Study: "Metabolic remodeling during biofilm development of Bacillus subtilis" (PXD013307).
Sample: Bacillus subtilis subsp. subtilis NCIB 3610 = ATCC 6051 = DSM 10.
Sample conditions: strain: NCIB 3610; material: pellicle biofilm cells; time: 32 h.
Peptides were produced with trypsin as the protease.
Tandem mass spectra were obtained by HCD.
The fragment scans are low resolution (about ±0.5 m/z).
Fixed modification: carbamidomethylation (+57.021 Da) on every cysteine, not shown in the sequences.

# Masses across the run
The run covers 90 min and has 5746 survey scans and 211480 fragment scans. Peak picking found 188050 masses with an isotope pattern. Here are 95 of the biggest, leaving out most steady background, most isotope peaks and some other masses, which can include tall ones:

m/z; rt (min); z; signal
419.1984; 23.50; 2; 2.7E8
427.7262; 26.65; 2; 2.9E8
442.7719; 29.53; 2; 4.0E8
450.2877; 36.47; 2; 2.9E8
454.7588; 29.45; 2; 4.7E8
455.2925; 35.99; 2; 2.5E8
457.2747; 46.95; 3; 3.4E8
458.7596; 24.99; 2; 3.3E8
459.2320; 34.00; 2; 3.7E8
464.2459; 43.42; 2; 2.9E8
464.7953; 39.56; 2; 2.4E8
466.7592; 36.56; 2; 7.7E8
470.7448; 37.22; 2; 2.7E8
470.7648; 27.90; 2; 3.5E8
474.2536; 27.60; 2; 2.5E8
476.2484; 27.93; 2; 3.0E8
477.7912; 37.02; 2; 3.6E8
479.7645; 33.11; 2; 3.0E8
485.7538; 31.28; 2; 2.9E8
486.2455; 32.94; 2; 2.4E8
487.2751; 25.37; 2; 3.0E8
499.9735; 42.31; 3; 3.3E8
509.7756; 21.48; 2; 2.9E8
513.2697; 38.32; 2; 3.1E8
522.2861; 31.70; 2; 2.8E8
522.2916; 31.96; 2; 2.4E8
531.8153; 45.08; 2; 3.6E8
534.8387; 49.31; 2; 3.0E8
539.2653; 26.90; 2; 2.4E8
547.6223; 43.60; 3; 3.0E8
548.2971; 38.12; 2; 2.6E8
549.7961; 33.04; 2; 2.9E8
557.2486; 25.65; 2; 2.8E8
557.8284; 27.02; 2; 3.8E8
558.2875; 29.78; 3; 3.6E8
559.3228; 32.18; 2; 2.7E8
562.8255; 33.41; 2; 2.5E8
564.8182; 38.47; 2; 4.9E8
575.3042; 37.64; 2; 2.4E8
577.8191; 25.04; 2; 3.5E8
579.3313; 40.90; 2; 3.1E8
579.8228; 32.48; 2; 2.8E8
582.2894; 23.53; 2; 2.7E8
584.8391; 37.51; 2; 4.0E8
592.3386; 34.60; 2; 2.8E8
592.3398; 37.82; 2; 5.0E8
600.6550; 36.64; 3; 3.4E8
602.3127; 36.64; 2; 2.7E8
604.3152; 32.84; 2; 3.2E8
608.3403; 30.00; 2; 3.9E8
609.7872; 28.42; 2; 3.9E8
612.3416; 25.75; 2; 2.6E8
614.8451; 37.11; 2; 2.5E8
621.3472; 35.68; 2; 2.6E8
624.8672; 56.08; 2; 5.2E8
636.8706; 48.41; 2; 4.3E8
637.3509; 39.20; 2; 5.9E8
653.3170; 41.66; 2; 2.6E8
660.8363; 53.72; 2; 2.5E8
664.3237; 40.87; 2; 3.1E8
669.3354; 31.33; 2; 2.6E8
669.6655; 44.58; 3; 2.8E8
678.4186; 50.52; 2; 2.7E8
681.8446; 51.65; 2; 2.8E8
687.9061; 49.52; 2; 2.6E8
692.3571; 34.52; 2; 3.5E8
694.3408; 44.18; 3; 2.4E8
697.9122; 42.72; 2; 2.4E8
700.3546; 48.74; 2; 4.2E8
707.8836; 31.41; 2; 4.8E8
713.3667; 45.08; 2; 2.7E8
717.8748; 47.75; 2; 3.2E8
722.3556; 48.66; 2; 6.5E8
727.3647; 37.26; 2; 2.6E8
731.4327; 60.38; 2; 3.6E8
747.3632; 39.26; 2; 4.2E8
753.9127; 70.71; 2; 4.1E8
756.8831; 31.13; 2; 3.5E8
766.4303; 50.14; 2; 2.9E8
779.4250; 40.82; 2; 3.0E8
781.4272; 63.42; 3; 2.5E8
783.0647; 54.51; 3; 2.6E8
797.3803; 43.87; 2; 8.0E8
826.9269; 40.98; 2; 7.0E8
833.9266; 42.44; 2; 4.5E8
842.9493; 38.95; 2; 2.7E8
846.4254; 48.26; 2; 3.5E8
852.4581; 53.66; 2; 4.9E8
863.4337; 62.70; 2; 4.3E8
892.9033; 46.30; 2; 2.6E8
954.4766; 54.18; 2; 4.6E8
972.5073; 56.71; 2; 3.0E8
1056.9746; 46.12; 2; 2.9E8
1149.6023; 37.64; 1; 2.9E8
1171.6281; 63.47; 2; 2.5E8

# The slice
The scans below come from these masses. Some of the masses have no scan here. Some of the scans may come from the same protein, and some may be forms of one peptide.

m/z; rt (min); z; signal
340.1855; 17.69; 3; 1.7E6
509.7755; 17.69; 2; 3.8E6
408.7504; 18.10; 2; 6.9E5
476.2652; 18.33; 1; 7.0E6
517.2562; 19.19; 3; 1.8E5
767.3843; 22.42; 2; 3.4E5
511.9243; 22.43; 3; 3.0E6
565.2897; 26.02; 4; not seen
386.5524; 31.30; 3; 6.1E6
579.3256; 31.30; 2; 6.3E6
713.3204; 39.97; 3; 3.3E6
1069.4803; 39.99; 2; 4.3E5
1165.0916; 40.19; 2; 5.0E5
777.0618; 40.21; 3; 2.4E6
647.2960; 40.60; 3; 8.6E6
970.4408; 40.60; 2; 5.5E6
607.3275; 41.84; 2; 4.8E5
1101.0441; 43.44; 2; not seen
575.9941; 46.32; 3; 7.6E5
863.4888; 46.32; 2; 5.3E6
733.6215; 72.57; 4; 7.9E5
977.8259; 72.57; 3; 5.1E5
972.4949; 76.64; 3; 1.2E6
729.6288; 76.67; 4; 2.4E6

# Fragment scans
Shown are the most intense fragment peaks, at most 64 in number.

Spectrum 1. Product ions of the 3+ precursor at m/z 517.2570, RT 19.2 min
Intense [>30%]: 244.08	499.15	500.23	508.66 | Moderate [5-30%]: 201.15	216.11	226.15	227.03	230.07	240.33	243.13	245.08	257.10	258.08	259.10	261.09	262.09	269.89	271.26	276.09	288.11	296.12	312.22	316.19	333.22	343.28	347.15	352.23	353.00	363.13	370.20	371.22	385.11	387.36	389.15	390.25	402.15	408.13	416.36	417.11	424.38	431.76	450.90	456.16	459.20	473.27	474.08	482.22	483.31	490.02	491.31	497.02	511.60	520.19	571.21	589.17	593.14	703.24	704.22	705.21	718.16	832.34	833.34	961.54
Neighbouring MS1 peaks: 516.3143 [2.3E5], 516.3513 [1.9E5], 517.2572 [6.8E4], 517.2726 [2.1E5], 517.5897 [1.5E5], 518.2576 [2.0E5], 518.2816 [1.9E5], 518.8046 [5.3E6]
Labelled peaks: 352.23 -> y6^2; 389.15 -> a4; 416.36 -> y3; 424.38 -> b8^2; 500.23 -> b5-H2O or y4-NH3; 511.60 -> precursor-H2O^3; 571.21 -> b6-H2O; 589.17 -> b6; 703.24 -> y6; 832.34 -> y7; 961.54 -> y8
First choice: PM[Oxidation]TATAEEGETLKR
How sure: almost certain, 99%
From: scyllo-inositol 2-dehydrogenase (NADP(+)) IolW (iolW, O32223)

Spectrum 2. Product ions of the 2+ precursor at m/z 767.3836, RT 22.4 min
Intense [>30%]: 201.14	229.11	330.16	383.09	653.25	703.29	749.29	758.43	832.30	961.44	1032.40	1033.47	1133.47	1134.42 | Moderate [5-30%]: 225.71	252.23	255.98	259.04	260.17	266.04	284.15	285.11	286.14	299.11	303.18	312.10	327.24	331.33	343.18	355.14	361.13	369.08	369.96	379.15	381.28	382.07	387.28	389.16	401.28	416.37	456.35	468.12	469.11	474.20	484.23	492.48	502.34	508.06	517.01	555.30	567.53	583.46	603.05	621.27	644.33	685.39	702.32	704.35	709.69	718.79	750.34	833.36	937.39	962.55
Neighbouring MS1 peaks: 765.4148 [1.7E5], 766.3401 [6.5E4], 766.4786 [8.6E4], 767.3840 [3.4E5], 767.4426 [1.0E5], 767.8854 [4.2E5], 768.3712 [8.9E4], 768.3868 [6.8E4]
Against scan 1, this peptide measures about 16.00 Da lighter. Recurring here: scan 1's y6, y7 and y8.
Labelled peaks: 201.14 -> a2; 229.11 -> b2; 285.11 -> y2-H2O; 303.18 -> y2; 312.10 -> b3-H2O; 330.16 -> b3; 383.09 -> b4-H2O; 474.20 -> a5; 653.25 -> y12^2; 702.32 -> b7; 703.29 -> y6; 704.35 -> y6 13C; 718.79 -> y13^2; 758.43 -> precursor-H2O^2; 832.30 -> y7; 833.36 -> y7 13C; 961.44 -> y8; 962.55 -> y8 13C; 1032.40 -> y9; 1033.47 -> y9 13C; 1133.47 -> y10; 1134.42 -> y10 13C
First choice: PMTATAEEGETLKR
How sure: almost certain, 99%
From: scyllo-inositol 2-dehydrogenase (NADP(+)) IolW (iolW, O32223)

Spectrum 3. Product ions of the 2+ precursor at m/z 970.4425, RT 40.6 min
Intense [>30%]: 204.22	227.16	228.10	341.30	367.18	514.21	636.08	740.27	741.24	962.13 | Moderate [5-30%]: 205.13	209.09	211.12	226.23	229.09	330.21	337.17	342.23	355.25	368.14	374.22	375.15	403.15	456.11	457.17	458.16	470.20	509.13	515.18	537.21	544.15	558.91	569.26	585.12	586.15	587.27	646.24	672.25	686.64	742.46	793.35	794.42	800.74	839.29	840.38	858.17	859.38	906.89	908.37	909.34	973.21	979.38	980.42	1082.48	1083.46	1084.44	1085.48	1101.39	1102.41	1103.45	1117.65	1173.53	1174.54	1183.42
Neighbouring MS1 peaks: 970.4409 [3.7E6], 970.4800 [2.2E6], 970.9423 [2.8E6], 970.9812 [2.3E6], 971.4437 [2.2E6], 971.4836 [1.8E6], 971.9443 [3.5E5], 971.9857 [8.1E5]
Labelled peaks: 204.22 -> y2; 209.09 -> b2-NH3; 226.23 -> b2; 337.17 -> b3-H2O; 355.25 -> b3; 367.18 -> y3; 368.14 -> y3 13C; 470.20 -> b4; 514.21 -> y4; 515.18 -> y4 13C; 585.12 -> b5; 672.25 -> b6; 740.27 -> y6; 793.35 -> y14^2; 839.29 -> y7; 840.38 -> b7-H2O; 1082.48 -> y10; 1083.46 -> b10-H2O; 1101.39 -> b10; 1183.42 -> b11-NH3
First choice: KPEDDSWGADVPEFYGK
How sure: almost certain, 99%
From: scyllo-inositol 2-dehydrogenase (NADP(+)) IolW (iolW, O32223)

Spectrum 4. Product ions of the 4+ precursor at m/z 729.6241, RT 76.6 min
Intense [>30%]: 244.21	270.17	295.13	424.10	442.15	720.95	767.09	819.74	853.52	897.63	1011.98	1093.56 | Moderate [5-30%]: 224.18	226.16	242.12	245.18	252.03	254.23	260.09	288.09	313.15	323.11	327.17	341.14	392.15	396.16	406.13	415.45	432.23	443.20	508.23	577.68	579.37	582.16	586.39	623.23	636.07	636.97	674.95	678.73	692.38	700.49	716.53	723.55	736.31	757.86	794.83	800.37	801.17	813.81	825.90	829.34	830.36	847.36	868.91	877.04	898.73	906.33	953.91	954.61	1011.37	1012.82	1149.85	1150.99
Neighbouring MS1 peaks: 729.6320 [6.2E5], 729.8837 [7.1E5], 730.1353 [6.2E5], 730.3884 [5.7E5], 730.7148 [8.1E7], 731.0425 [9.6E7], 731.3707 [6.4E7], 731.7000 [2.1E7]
Labelled peaks: 226.16 -> y2-H2O; 244.21 -> y2; 260.09 -> a3; 270.17 -> b3-H2O; 288.09 -> b3; 341.14 -> b4-H2O; 432.23 -> y4; 442.15 -> b5-H2O; 443.20 -> b5-H2O 13C; 579.37 -> y5; 586.39 -> y10^2; 674.95 -> y18^3; 692.38 -> y6; 700.49 -> y12^2; 767.09 -> y20^3; 819.74 -> y22^3; 825.90 -> y14^2; 829.34 -> y7; 830.36 -> y7 13C; 853.52 -> y23^3; 868.91 -> y15^2; 877.04 -> y24^3; 897.63 -> y16^2; 953.91 -> y17^2; 1011.98 -> y18^2; 1093.56 -> y19^2; 1149.85 -> y20^2
First choice: EGTATGTLYDLGSHIIDQTLHLFGMPK
How sure: almost certain, 99%
From: scyllo-inositol 2-dehydrogenase (NADP(+)) IolW (iolW, O32223)

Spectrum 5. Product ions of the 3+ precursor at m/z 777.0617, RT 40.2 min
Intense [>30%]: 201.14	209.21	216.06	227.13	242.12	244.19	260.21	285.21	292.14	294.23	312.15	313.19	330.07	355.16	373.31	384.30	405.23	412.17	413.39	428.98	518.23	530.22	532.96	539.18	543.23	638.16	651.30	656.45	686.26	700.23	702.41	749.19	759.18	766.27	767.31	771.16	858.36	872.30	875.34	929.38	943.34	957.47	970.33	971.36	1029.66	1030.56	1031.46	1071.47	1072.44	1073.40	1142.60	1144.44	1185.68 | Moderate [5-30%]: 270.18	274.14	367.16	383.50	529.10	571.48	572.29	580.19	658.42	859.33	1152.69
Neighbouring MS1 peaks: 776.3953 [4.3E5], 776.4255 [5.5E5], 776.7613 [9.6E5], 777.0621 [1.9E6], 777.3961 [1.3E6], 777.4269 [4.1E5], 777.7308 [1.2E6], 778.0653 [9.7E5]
Labelled peaks: 242.12 -> b2; 270.18 -> y4^2; 355.16 -> b3; 383.50 -> y6^2; 539.18 -> y4; 638.16 -> y5; 766.27 -> y6; 767.31 -> y6 13C; 771.16 -> precursor-H2O^3; 929.38 -> y7; 957.47 -> b9; 1030.56 -> y8; 1031.46 -> y8 13C; 1072.44 -> b10; 1144.44 -> y9
First choice: KLISEGSLEDINTYQVSYNR
How sure: almost certain, 99%
From: scyllo-inositol 2-dehydrogenase (NADP(+)) IolW (iolW, O32223)

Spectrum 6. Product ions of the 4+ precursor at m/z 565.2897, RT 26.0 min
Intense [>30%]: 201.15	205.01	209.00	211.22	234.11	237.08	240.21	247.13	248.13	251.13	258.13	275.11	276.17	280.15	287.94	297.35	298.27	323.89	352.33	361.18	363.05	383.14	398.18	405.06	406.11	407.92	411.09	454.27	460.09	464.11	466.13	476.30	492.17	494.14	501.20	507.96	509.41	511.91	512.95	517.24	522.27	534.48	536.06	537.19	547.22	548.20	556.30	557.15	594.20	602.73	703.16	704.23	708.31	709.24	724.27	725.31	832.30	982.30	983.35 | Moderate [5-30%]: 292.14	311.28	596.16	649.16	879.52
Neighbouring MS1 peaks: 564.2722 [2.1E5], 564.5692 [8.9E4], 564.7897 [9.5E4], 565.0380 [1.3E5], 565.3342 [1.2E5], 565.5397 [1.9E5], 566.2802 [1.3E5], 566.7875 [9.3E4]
Labelled peaks: 209.00 -> a2; 237.08 -> b2; 398.18 -> y3-H2O; 517.24 -> y4; 596.16 -> b5; 602.73 -> y11^2; 649.16 -> b12^2; 724.27 -> b6; 832.30 -> y7
First choice: HVVMEKPMTATAEEGETLKR via the M+1 peak
How sure: almost certain, 99%
From: scyllo-inositol 2-dehydrogenase (NADP(+)) IolW (iolW, O32223)

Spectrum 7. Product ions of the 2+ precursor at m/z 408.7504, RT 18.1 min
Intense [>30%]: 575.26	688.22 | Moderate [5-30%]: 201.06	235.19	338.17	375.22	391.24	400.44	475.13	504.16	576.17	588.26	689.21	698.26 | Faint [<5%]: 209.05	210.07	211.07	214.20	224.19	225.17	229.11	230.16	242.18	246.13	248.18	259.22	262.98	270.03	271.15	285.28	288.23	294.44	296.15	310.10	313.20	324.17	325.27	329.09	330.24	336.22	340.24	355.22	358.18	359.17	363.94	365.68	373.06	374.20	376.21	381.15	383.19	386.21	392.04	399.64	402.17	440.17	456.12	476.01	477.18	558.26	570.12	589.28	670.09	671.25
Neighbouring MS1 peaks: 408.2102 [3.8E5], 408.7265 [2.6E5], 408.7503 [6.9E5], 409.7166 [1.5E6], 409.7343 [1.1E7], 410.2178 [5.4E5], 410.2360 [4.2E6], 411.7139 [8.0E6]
Labelled peaks: 214.20 -> a2; 224.19 -> b2-H2O; 225.17 -> b2-NH3; 242.18 -> b2; 271.15 -> y2-NH3; 296.15 -> b3-NH3; 313.20 -> b3; 358.18 -> y3-NH3; 375.22 -> y3; 376.21 -> y3 13C; 504.16 -> y4; 575.26 -> y5; 576.17 -> y5 13C; 688.22 -> y6; 689.21 -> y6 13C
First choice: KIAESIR
How sure: almost certain, 98%
From: scyllo-inositol 2-dehydrogenase (NADP(+)) IolW (iolW, O32223)

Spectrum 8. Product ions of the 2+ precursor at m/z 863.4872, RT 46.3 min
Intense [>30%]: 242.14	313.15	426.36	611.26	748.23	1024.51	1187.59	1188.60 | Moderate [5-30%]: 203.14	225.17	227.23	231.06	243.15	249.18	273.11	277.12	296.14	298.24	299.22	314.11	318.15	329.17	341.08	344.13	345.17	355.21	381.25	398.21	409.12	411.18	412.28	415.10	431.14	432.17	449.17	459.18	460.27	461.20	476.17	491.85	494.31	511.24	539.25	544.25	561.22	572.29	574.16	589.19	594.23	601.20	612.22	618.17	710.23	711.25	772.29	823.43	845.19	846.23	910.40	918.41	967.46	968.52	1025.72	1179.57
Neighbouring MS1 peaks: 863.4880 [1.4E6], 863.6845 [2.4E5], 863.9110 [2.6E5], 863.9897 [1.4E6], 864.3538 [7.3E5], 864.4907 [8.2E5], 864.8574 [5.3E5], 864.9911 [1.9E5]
Labelled peaks: 225.17 -> b2-NH3; 242.14 -> b2; 296.14 -> b3-NH3; 313.15 -> b3; 329.17 -> y3; 398.21 -> a4; 409.12 -> b4-NH3; 412.28 -> y8^2; 426.36 -> b4; 511.24 -> a5; 539.25 -> b5; 594.23 -> y6-NH3 or y12^2; 611.26 -> y6; 612.22 -> y6 13C; 710.23 -> y7; 711.25 -> y7 13C; 823.43 -> y8; 910.40 -> y9; 967.46 -> y10; 968.52 -> y10 13C; 1024.51 -> y11; 1187.59 -> y12; 1188.60 -> y12 13C
First choice: LQAILYGGSIVPANGPR
How sure: almost certain, 99%
From: scyllo-inositol 2-dehydrogenase (NADP(+)) IolW (iolW, O32223)

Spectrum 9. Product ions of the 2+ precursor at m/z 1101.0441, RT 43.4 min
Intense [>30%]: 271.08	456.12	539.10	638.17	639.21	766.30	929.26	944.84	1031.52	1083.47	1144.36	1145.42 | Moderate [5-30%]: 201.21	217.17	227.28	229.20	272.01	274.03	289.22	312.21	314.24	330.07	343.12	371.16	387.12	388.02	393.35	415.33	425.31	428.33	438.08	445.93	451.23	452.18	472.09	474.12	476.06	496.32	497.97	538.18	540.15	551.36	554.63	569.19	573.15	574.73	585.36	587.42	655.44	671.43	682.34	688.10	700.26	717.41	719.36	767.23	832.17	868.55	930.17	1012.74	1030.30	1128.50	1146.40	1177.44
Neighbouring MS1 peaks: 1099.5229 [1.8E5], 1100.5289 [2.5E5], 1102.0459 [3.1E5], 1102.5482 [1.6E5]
Compared with scan 5, the neutral mass is about 128.09 Da lighter. The peaks in common include that scan's y4, y5, y6, y7, y8 and y9. Moved by the same mass: scan 5's b3 to 227.28 (b2 here).
Labelled peaks: 227.28 -> b2; 271.08 -> y2-H2O; 289.22 -> y2; 314.24 -> b3; 425.31 -> b4-H2O; 452.18 -> y3; 472.09 -> a5; 539.10 -> y4; 540.15 -> y4 13C; 569.19 -> b6-H2O; 587.42 -> b6; 638.17 -> y5; 682.34 -> b7-H2O; 700.26 -> b7; 766.30 -> y6; 767.23 -> y6 13C; 929.26 -> y7; 930.17 -> y7 13C; 944.84 -> y16^2; 1030.30 -> y8; 1144.36 -> y9
First choice: LISEGSLEDINTYQVSYNR
How sure: almost certain, 99%
From: scyllo-inositol 2-dehydrogenase (NADP(+)) IolW (iolW, O32223)

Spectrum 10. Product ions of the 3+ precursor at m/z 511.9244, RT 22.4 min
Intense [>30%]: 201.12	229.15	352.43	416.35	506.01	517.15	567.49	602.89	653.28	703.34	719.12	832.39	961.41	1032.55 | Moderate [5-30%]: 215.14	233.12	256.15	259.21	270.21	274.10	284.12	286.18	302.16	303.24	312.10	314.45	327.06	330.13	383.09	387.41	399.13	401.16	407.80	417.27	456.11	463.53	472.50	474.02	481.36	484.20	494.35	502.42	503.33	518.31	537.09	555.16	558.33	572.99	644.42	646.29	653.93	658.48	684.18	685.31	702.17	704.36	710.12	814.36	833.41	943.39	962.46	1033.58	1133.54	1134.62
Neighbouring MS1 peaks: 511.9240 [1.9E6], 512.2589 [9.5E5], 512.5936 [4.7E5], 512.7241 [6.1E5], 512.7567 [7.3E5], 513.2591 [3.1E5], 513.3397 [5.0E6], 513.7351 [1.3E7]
The same neutral mass as scan 2, in a different charge state and at about the same time. The peaks in common include that scan's y2, y6, y7, y8, y9, y10, y12^2 and y13^2.
Labelled peaks: 201.12 -> a2; 229.15 -> b2; 259.21 -> y4^2; 286.18 -> y2-NH3; 302.16 -> a3; 303.24 -> y2; 312.10 -> b3-H2O; 330.13 -> b3; 383.09 -> b4-H2O; 401.16 -> b4; 416.35 -> y3 or b8^2; 481.36 -> y8^2; 484.20 -> b5-H2O; 506.01 -> precursor-H2O^3; 517.15 -> y4 or y9^2; 555.16 -> b6-H2O; 567.49 -> y10^2; 602.89 -> y11^2; 646.29 -> y5; 653.28 -> y12^2; 702.17 -> b7; 703.34 -> y6; 704.36 -> y6 13C; 719.12 -> y13^2; 832.39 -> y7; 833.41 -> y7 13C; 961.41 -> y8; 962.46 -> y8 13C; 1032.55 -> y9; 1033.58 -> y9 13C; 1133.54 -> y10; 1134.62 -> y10 13C
First choice: PMTATAEEGETLKR
How sure: almost certain, 99%
From: scyllo-inositol 2-dehydrogenase (NADP(+)) IolW (iolW, O32223)

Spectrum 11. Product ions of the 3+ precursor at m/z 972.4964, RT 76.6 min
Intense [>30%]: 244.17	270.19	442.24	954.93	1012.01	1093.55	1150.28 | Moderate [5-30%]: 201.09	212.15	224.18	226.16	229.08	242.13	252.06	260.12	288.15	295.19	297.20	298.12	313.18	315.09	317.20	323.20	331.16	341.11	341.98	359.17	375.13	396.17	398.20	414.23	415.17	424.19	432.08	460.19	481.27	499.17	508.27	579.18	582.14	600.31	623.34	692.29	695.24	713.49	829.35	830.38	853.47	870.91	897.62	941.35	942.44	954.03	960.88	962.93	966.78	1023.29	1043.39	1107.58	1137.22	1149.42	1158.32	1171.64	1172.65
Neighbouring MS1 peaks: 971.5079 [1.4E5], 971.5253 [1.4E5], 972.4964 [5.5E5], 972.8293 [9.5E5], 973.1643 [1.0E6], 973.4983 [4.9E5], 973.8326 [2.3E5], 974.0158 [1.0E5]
The same neutral mass as scan 4, at another charge and at about the same time. Recurring here: that scan's y5, y6, y7, y16^2, y17^2, y18^2, y19^2 and y20^2.
Labelled peaks: 226.16 -> y2-H2O; 244.17 -> y2; 260.12 -> a3; 288.15 -> b3; 341.11 -> b4-H2O; 359.17 -> b4; 375.13 -> y3; 414.23 -> y4-H2O; 415.17 -> y7^2 or y4-NH3; 432.08 -> y4; 442.24 -> b5-H2O; 460.19 -> b5; 499.17 -> b6-H2O or y13-H2O^3; 579.18 -> y5; 692.29 -> y6; 829.35 -> y7; 830.38 -> y7 13C; 897.62 -> y16^2; 942.44 -> y8; 954.03 -> y17^2; 966.78 -> precursor-H2O^3; 1012.01 -> y18^2; 1043.39 -> y9; 1093.55 -> y19^2; 1149.42 -> y20^2; 1171.64 -> y10; 1172.65 -> y10 13C
First choice: EGTATGTLYDLGSHIIDQTLHLFGMPK
How sure: almost certain, 99%
From: scyllo-inositol 2-dehydrogenase (NADP(+)) IolW (iolW, O32223)

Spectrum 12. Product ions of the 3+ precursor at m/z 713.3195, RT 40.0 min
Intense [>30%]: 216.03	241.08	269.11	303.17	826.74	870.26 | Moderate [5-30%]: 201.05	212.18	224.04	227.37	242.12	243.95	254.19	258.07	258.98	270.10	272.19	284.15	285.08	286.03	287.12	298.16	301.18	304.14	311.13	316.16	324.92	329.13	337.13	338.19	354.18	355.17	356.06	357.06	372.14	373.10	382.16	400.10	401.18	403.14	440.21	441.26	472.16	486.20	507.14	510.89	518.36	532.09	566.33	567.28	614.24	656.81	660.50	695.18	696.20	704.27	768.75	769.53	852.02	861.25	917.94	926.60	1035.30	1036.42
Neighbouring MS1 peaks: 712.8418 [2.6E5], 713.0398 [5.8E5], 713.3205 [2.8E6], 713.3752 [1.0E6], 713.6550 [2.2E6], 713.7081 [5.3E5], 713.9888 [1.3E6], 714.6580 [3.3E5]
Labelled peaks: 216.03 -> b3; 254.19 -> y4^2; 269.11 -> b4-H2O; 287.12 -> b4; 303.17 -> y2; 382.16 -> b5-H2O; 400.10 -> b5; 507.14 -> y4; 518.36 -> y8^2; 768.75 -> y13^2; 826.74 -> y14^2; 870.26 -> y15^2; 926.60 -> y16^2; 1035.30 -> y8
First choice: AGSALSDISEGDNREEGFFH
How sure: highly likely, 90%
From: Uncharacterized protein YlbB (ylbB, O34682)

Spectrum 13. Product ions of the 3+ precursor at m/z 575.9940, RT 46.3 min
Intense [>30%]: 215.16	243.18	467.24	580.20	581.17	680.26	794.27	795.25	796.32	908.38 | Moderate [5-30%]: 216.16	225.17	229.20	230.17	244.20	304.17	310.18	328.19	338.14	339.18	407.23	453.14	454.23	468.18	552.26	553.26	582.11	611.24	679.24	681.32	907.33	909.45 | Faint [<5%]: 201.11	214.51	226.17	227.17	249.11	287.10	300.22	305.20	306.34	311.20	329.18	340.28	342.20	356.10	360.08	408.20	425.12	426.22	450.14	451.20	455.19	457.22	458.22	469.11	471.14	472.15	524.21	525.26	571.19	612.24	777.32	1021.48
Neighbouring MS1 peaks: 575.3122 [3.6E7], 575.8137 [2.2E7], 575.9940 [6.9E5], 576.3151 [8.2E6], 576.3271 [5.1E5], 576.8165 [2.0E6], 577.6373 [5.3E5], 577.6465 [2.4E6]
Labelled peaks: 225.17 -> b2-NH3; 611.24 -> y6; 612.24 -> y6 13C
First choice: LQAILYGGSIVPANGPR
How sure: about even, 45%
From: scyllo-inositol 2-dehydrogenase (NADP(+)) IolW (iolW, O32223), if the peptide is right

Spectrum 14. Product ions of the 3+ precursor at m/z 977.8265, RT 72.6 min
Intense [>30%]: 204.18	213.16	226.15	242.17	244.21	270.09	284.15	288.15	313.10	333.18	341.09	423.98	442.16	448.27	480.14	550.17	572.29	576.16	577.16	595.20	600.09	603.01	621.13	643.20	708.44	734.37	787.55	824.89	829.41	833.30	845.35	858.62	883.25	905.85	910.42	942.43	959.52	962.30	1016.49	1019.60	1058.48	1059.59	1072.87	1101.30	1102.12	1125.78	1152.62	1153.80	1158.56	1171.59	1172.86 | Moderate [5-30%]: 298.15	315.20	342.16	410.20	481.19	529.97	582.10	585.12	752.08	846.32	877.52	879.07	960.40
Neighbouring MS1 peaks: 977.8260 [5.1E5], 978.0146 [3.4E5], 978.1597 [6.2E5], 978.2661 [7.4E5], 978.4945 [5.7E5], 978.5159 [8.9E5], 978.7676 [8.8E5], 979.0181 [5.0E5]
Relative to scan 11, this peptide measures about 15.99 Da heavier. Shared peaks include that scan's b3 and y2. Shifted by that mass, divided by the ion's charge: scan 11's y4 to 448.27, y5 to 595.20, y6 to 708.44, y7 to 845.35, y16^2 to 905.85.
Labelled peaks: 226.15 -> y2-H2O; 244.21 -> y2; 288.15 -> b3; 298.15 -> y5^2; 448.27 -> y4; 585.12 -> y15^3; 595.20 -> y5; 708.44 -> y6; 845.35 -> y7; 858.62 -> y23^3; 905.85 -> y16^2; 962.30 -> y17^2; 1019.60 -> y18^2; 1101.30 -> y19^2
First choice: EGTATGTLYDLGSHIIDQTLHLFGM[Oxidation]PK
How sure: almost certain, 99%
From: scyllo-inositol 2-dehydrogenase (NADP(+)) IolW (iolW, O32223)

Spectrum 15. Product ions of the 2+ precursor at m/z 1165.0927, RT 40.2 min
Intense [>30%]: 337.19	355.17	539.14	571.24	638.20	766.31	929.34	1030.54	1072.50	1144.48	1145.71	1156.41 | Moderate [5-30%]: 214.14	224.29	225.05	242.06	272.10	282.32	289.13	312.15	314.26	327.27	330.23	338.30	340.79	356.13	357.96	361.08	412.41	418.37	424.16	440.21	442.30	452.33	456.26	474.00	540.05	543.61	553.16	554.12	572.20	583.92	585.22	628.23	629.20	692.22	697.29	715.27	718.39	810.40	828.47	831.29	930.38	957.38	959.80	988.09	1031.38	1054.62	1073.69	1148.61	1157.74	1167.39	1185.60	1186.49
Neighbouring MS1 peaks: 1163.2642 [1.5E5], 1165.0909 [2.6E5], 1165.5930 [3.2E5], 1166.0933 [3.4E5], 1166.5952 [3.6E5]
The same neutral mass as scan 5, in a different charge state and at about the same time. Shared peaks include scan 5's b9, b10, y4, y5, y6, y7, y8 and y9.
Labelled peaks: 214.14 -> a2; 242.06 -> b2; 272.10 -> y2-NH3; 289.13 -> y2; 327.27 -> a3; 337.19 -> b3-H2O; 355.17 -> b3; 356.13 -> b3 13C; 424.16 -> b4-H2O; 442.30 -> b4; 539.14 -> y4; 540.05 -> y4 13C; 553.16 -> b5-H2O; 571.24 -> b5; 572.20 -> b5 13C; 628.23 -> b6; 638.20 -> y5; 697.29 -> b7-H2O; 715.27 -> b7; 766.31 -> y6; 810.40 -> b8-H2O; 828.47 -> b8; 929.34 -> y7; 930.38 -> y7 13C; 957.38 -> b9; 988.09 -> y17^2; 1030.54 -> y8; 1031.38 -> y8 13C; 1054.62 -> b10-H2O; 1072.50 -> b10; 1073.69 -> b10 13C; 1144.48 -> y9; 1156.41 -> precursor-H2O^2; 1185.60 -> b11; 1186.49 -> b11 13C
First choice: KLISEGSLEDINTYQVSYNR
How sure: almost certain, 99%
From: scyllo-inositol 2-dehydrogenase (NADP(+)) IolW (iolW, O32223)

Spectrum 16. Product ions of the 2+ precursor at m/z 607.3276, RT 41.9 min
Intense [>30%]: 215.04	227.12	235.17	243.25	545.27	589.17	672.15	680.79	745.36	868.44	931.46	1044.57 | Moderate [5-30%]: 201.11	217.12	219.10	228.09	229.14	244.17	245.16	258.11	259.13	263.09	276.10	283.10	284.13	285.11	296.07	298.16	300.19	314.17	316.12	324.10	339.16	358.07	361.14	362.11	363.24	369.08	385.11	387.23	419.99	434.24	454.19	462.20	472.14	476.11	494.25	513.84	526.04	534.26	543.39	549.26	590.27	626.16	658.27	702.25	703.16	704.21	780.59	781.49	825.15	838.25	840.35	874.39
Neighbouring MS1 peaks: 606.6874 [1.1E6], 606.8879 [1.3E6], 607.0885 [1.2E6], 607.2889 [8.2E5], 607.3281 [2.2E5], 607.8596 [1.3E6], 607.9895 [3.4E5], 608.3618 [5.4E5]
Labelled peaks: 215.04 -> a2; 243.25 -> b2; 258.11 -> y2-H2O; 276.10 -> y2; 462.20 -> y3; 672.15 -> y5
First choice: LEEAVPLWEK
How sure: highly likely, 90%
From: Uncharacterized protein YprB (yprB, P50837)

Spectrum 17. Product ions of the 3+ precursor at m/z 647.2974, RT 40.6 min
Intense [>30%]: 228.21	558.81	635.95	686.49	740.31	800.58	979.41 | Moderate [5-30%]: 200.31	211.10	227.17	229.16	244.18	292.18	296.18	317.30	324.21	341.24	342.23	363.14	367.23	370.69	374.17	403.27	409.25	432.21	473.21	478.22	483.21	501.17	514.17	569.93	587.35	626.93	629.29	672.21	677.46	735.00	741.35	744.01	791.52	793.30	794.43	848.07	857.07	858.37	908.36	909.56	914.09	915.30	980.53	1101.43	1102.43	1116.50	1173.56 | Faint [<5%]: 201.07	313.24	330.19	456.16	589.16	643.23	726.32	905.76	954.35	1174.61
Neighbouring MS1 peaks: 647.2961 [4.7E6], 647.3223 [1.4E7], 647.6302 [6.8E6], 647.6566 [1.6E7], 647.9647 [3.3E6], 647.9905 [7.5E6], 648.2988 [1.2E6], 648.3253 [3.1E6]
The same neutral mass as scan 3, in a different charge state and at about the same time. Recurring here: scan 3's b6, b10, y3, y4, y6 and y14^2.
Labelled peaks: 367.23 -> y3; 370.69 -> y6^2; 514.17 -> y4; 643.23 -> y5; 672.21 -> b6; 740.31 -> y6; 741.35 -> y6 13C; 793.30 -> y14^2; 858.37 -> b7; 954.35 -> y8; 1101.43 -> b10; 1102.43 -> b10 13C
First choice: KPEDDSWGADVPEFYGK
How sure: highly likely, 90%
From: scyllo-inositol 2-dehydrogenase (NADP(+)) IolW (iolW, O32223)

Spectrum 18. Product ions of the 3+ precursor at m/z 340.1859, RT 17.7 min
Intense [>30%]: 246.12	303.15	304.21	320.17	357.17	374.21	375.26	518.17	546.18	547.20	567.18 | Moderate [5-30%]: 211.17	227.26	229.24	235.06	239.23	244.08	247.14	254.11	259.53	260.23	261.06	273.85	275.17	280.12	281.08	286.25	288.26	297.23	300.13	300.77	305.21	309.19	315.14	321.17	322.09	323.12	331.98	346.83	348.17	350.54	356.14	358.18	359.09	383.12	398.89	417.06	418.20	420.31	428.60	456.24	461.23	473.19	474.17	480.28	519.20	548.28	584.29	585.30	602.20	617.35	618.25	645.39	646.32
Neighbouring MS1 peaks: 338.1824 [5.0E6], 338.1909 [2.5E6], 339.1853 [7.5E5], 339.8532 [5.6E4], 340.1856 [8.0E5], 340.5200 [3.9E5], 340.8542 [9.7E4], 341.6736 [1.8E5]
Labelled peaks: 246.12 -> y2; 273.85 -> b4^2; 303.15 -> b2-NH3; 320.17 -> b2; 323.12 -> b5^2; 356.14 -> y3-H2O; 374.21 -> y3; 456.24 -> y4-NH3; 473.19 -> y4; 474.17 -> y4 13C; 546.18 -> b4; 602.20 -> y5; 645.39 -> b5
First choice: YRPEVQAR
How sure: almost certain, 99%
From: scyllo-inositol 2-dehydrogenase (NADP(+)) IolW (iolW, O32223)

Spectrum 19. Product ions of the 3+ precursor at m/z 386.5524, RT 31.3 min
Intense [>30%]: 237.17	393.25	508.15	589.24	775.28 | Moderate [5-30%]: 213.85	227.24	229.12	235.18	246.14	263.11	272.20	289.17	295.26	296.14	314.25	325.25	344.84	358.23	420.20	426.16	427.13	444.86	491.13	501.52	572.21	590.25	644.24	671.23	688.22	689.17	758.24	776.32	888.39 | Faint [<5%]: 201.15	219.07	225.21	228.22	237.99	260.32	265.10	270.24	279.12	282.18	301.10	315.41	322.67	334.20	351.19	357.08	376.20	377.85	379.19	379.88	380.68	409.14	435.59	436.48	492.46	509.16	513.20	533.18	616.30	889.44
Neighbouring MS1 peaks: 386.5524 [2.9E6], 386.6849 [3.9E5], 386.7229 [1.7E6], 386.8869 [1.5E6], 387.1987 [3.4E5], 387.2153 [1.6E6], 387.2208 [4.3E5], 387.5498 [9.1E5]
Labelled peaks: 270.24 -> b3; 289.17 -> y2; 295.26 -> y4^2; 344.84 -> y5^2; 409.14 -> y3-NH3; 426.16 -> y3; 427.13 -> y3 13C; 444.86 -> y7^2; 572.21 -> y4-NH3; 589.24 -> y4; 590.25 -> y4 13C; 671.23 -> y5-NH3; 688.22 -> y5; 689.17 -> y5 13C; 775.28 -> y6; 776.32 -> y6 13C; 888.39 -> y7; 889.44 -> y7 13C
First choice: GVLLSVYHNR
How sure: almost certain, 99%
From: scyllo-inositol 2-dehydrogenase (NADP(+)) IolW (iolW, O32223)

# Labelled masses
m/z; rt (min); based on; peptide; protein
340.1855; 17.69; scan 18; YRPEVQAR; iolW
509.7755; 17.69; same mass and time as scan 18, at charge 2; YRPEVQAR; iolW
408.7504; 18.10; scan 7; KIAESIR; iolW
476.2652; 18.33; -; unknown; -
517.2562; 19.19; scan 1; PM[Oxidation]TATAEEGETLKR; iolW
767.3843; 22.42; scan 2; PMTATAEEGETLKR; iolW
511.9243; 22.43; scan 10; PMTATAEEGETLKR; iolW
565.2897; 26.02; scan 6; HVVMEKPMTATAEEGETLKR via the M+1 peak; iolW
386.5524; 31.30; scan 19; GVLLSVYHNR; iolW
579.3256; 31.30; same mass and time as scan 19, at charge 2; GVLLSVYHNR; iolW
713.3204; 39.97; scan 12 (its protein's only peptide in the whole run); AGSALSDISEGDNREEGFFH; ylbB (rests on one peptide)
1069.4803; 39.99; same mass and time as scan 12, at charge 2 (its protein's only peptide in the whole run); AGSALSDISEGDNREEGFFH; ylbB (rests on one peptide)
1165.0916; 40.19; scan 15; KLISEGSLEDINTYQVSYNR; iolW
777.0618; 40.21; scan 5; KLISEGSLEDINTYQVSYNR; iolW
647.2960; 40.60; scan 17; KPEDDSWGADVPEFYGK; iolW
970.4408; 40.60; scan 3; KPEDDSWGADVPEFYGK; iolW
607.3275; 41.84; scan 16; LEEAVPLWEK; yprB
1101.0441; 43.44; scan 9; LISEGSLEDINTYQVSYNR; iolW
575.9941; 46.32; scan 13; LQAILYGGSIVPANGPR (only a guess); iolW, if the peptide is right
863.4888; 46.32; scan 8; LQAILYGGSIVPANGPR; iolW
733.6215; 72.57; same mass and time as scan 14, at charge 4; EGTATGTLYDLGSHIIDQTLHLFGM[Oxidation]PK; iolW
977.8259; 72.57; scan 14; EGTATGTLYDLGSHIIDQTLHLFGM[Oxidation]PK; iolW
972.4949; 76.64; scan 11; EGTATGTLYDLGSHIIDQTLHLFGMPK; iolW
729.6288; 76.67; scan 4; EGTATGTLYDLGSHIIDQTLHLFGMPK; iolW

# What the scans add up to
- Scans 1, 2, 3, 4, 5, 6, 7, 8, 9, 10, 11, 14, 15, 17, 18 and 19: 10 peptides of scyllo-inositol 2-dehydrogenase (NADP(+)) IolW (iolW, O32223). These scans cover residues 99-118, 124-133, 144-171, 176-202, 230-246, 273-289 and 316-322 of its 358 residues. Scan 13 may belong here too.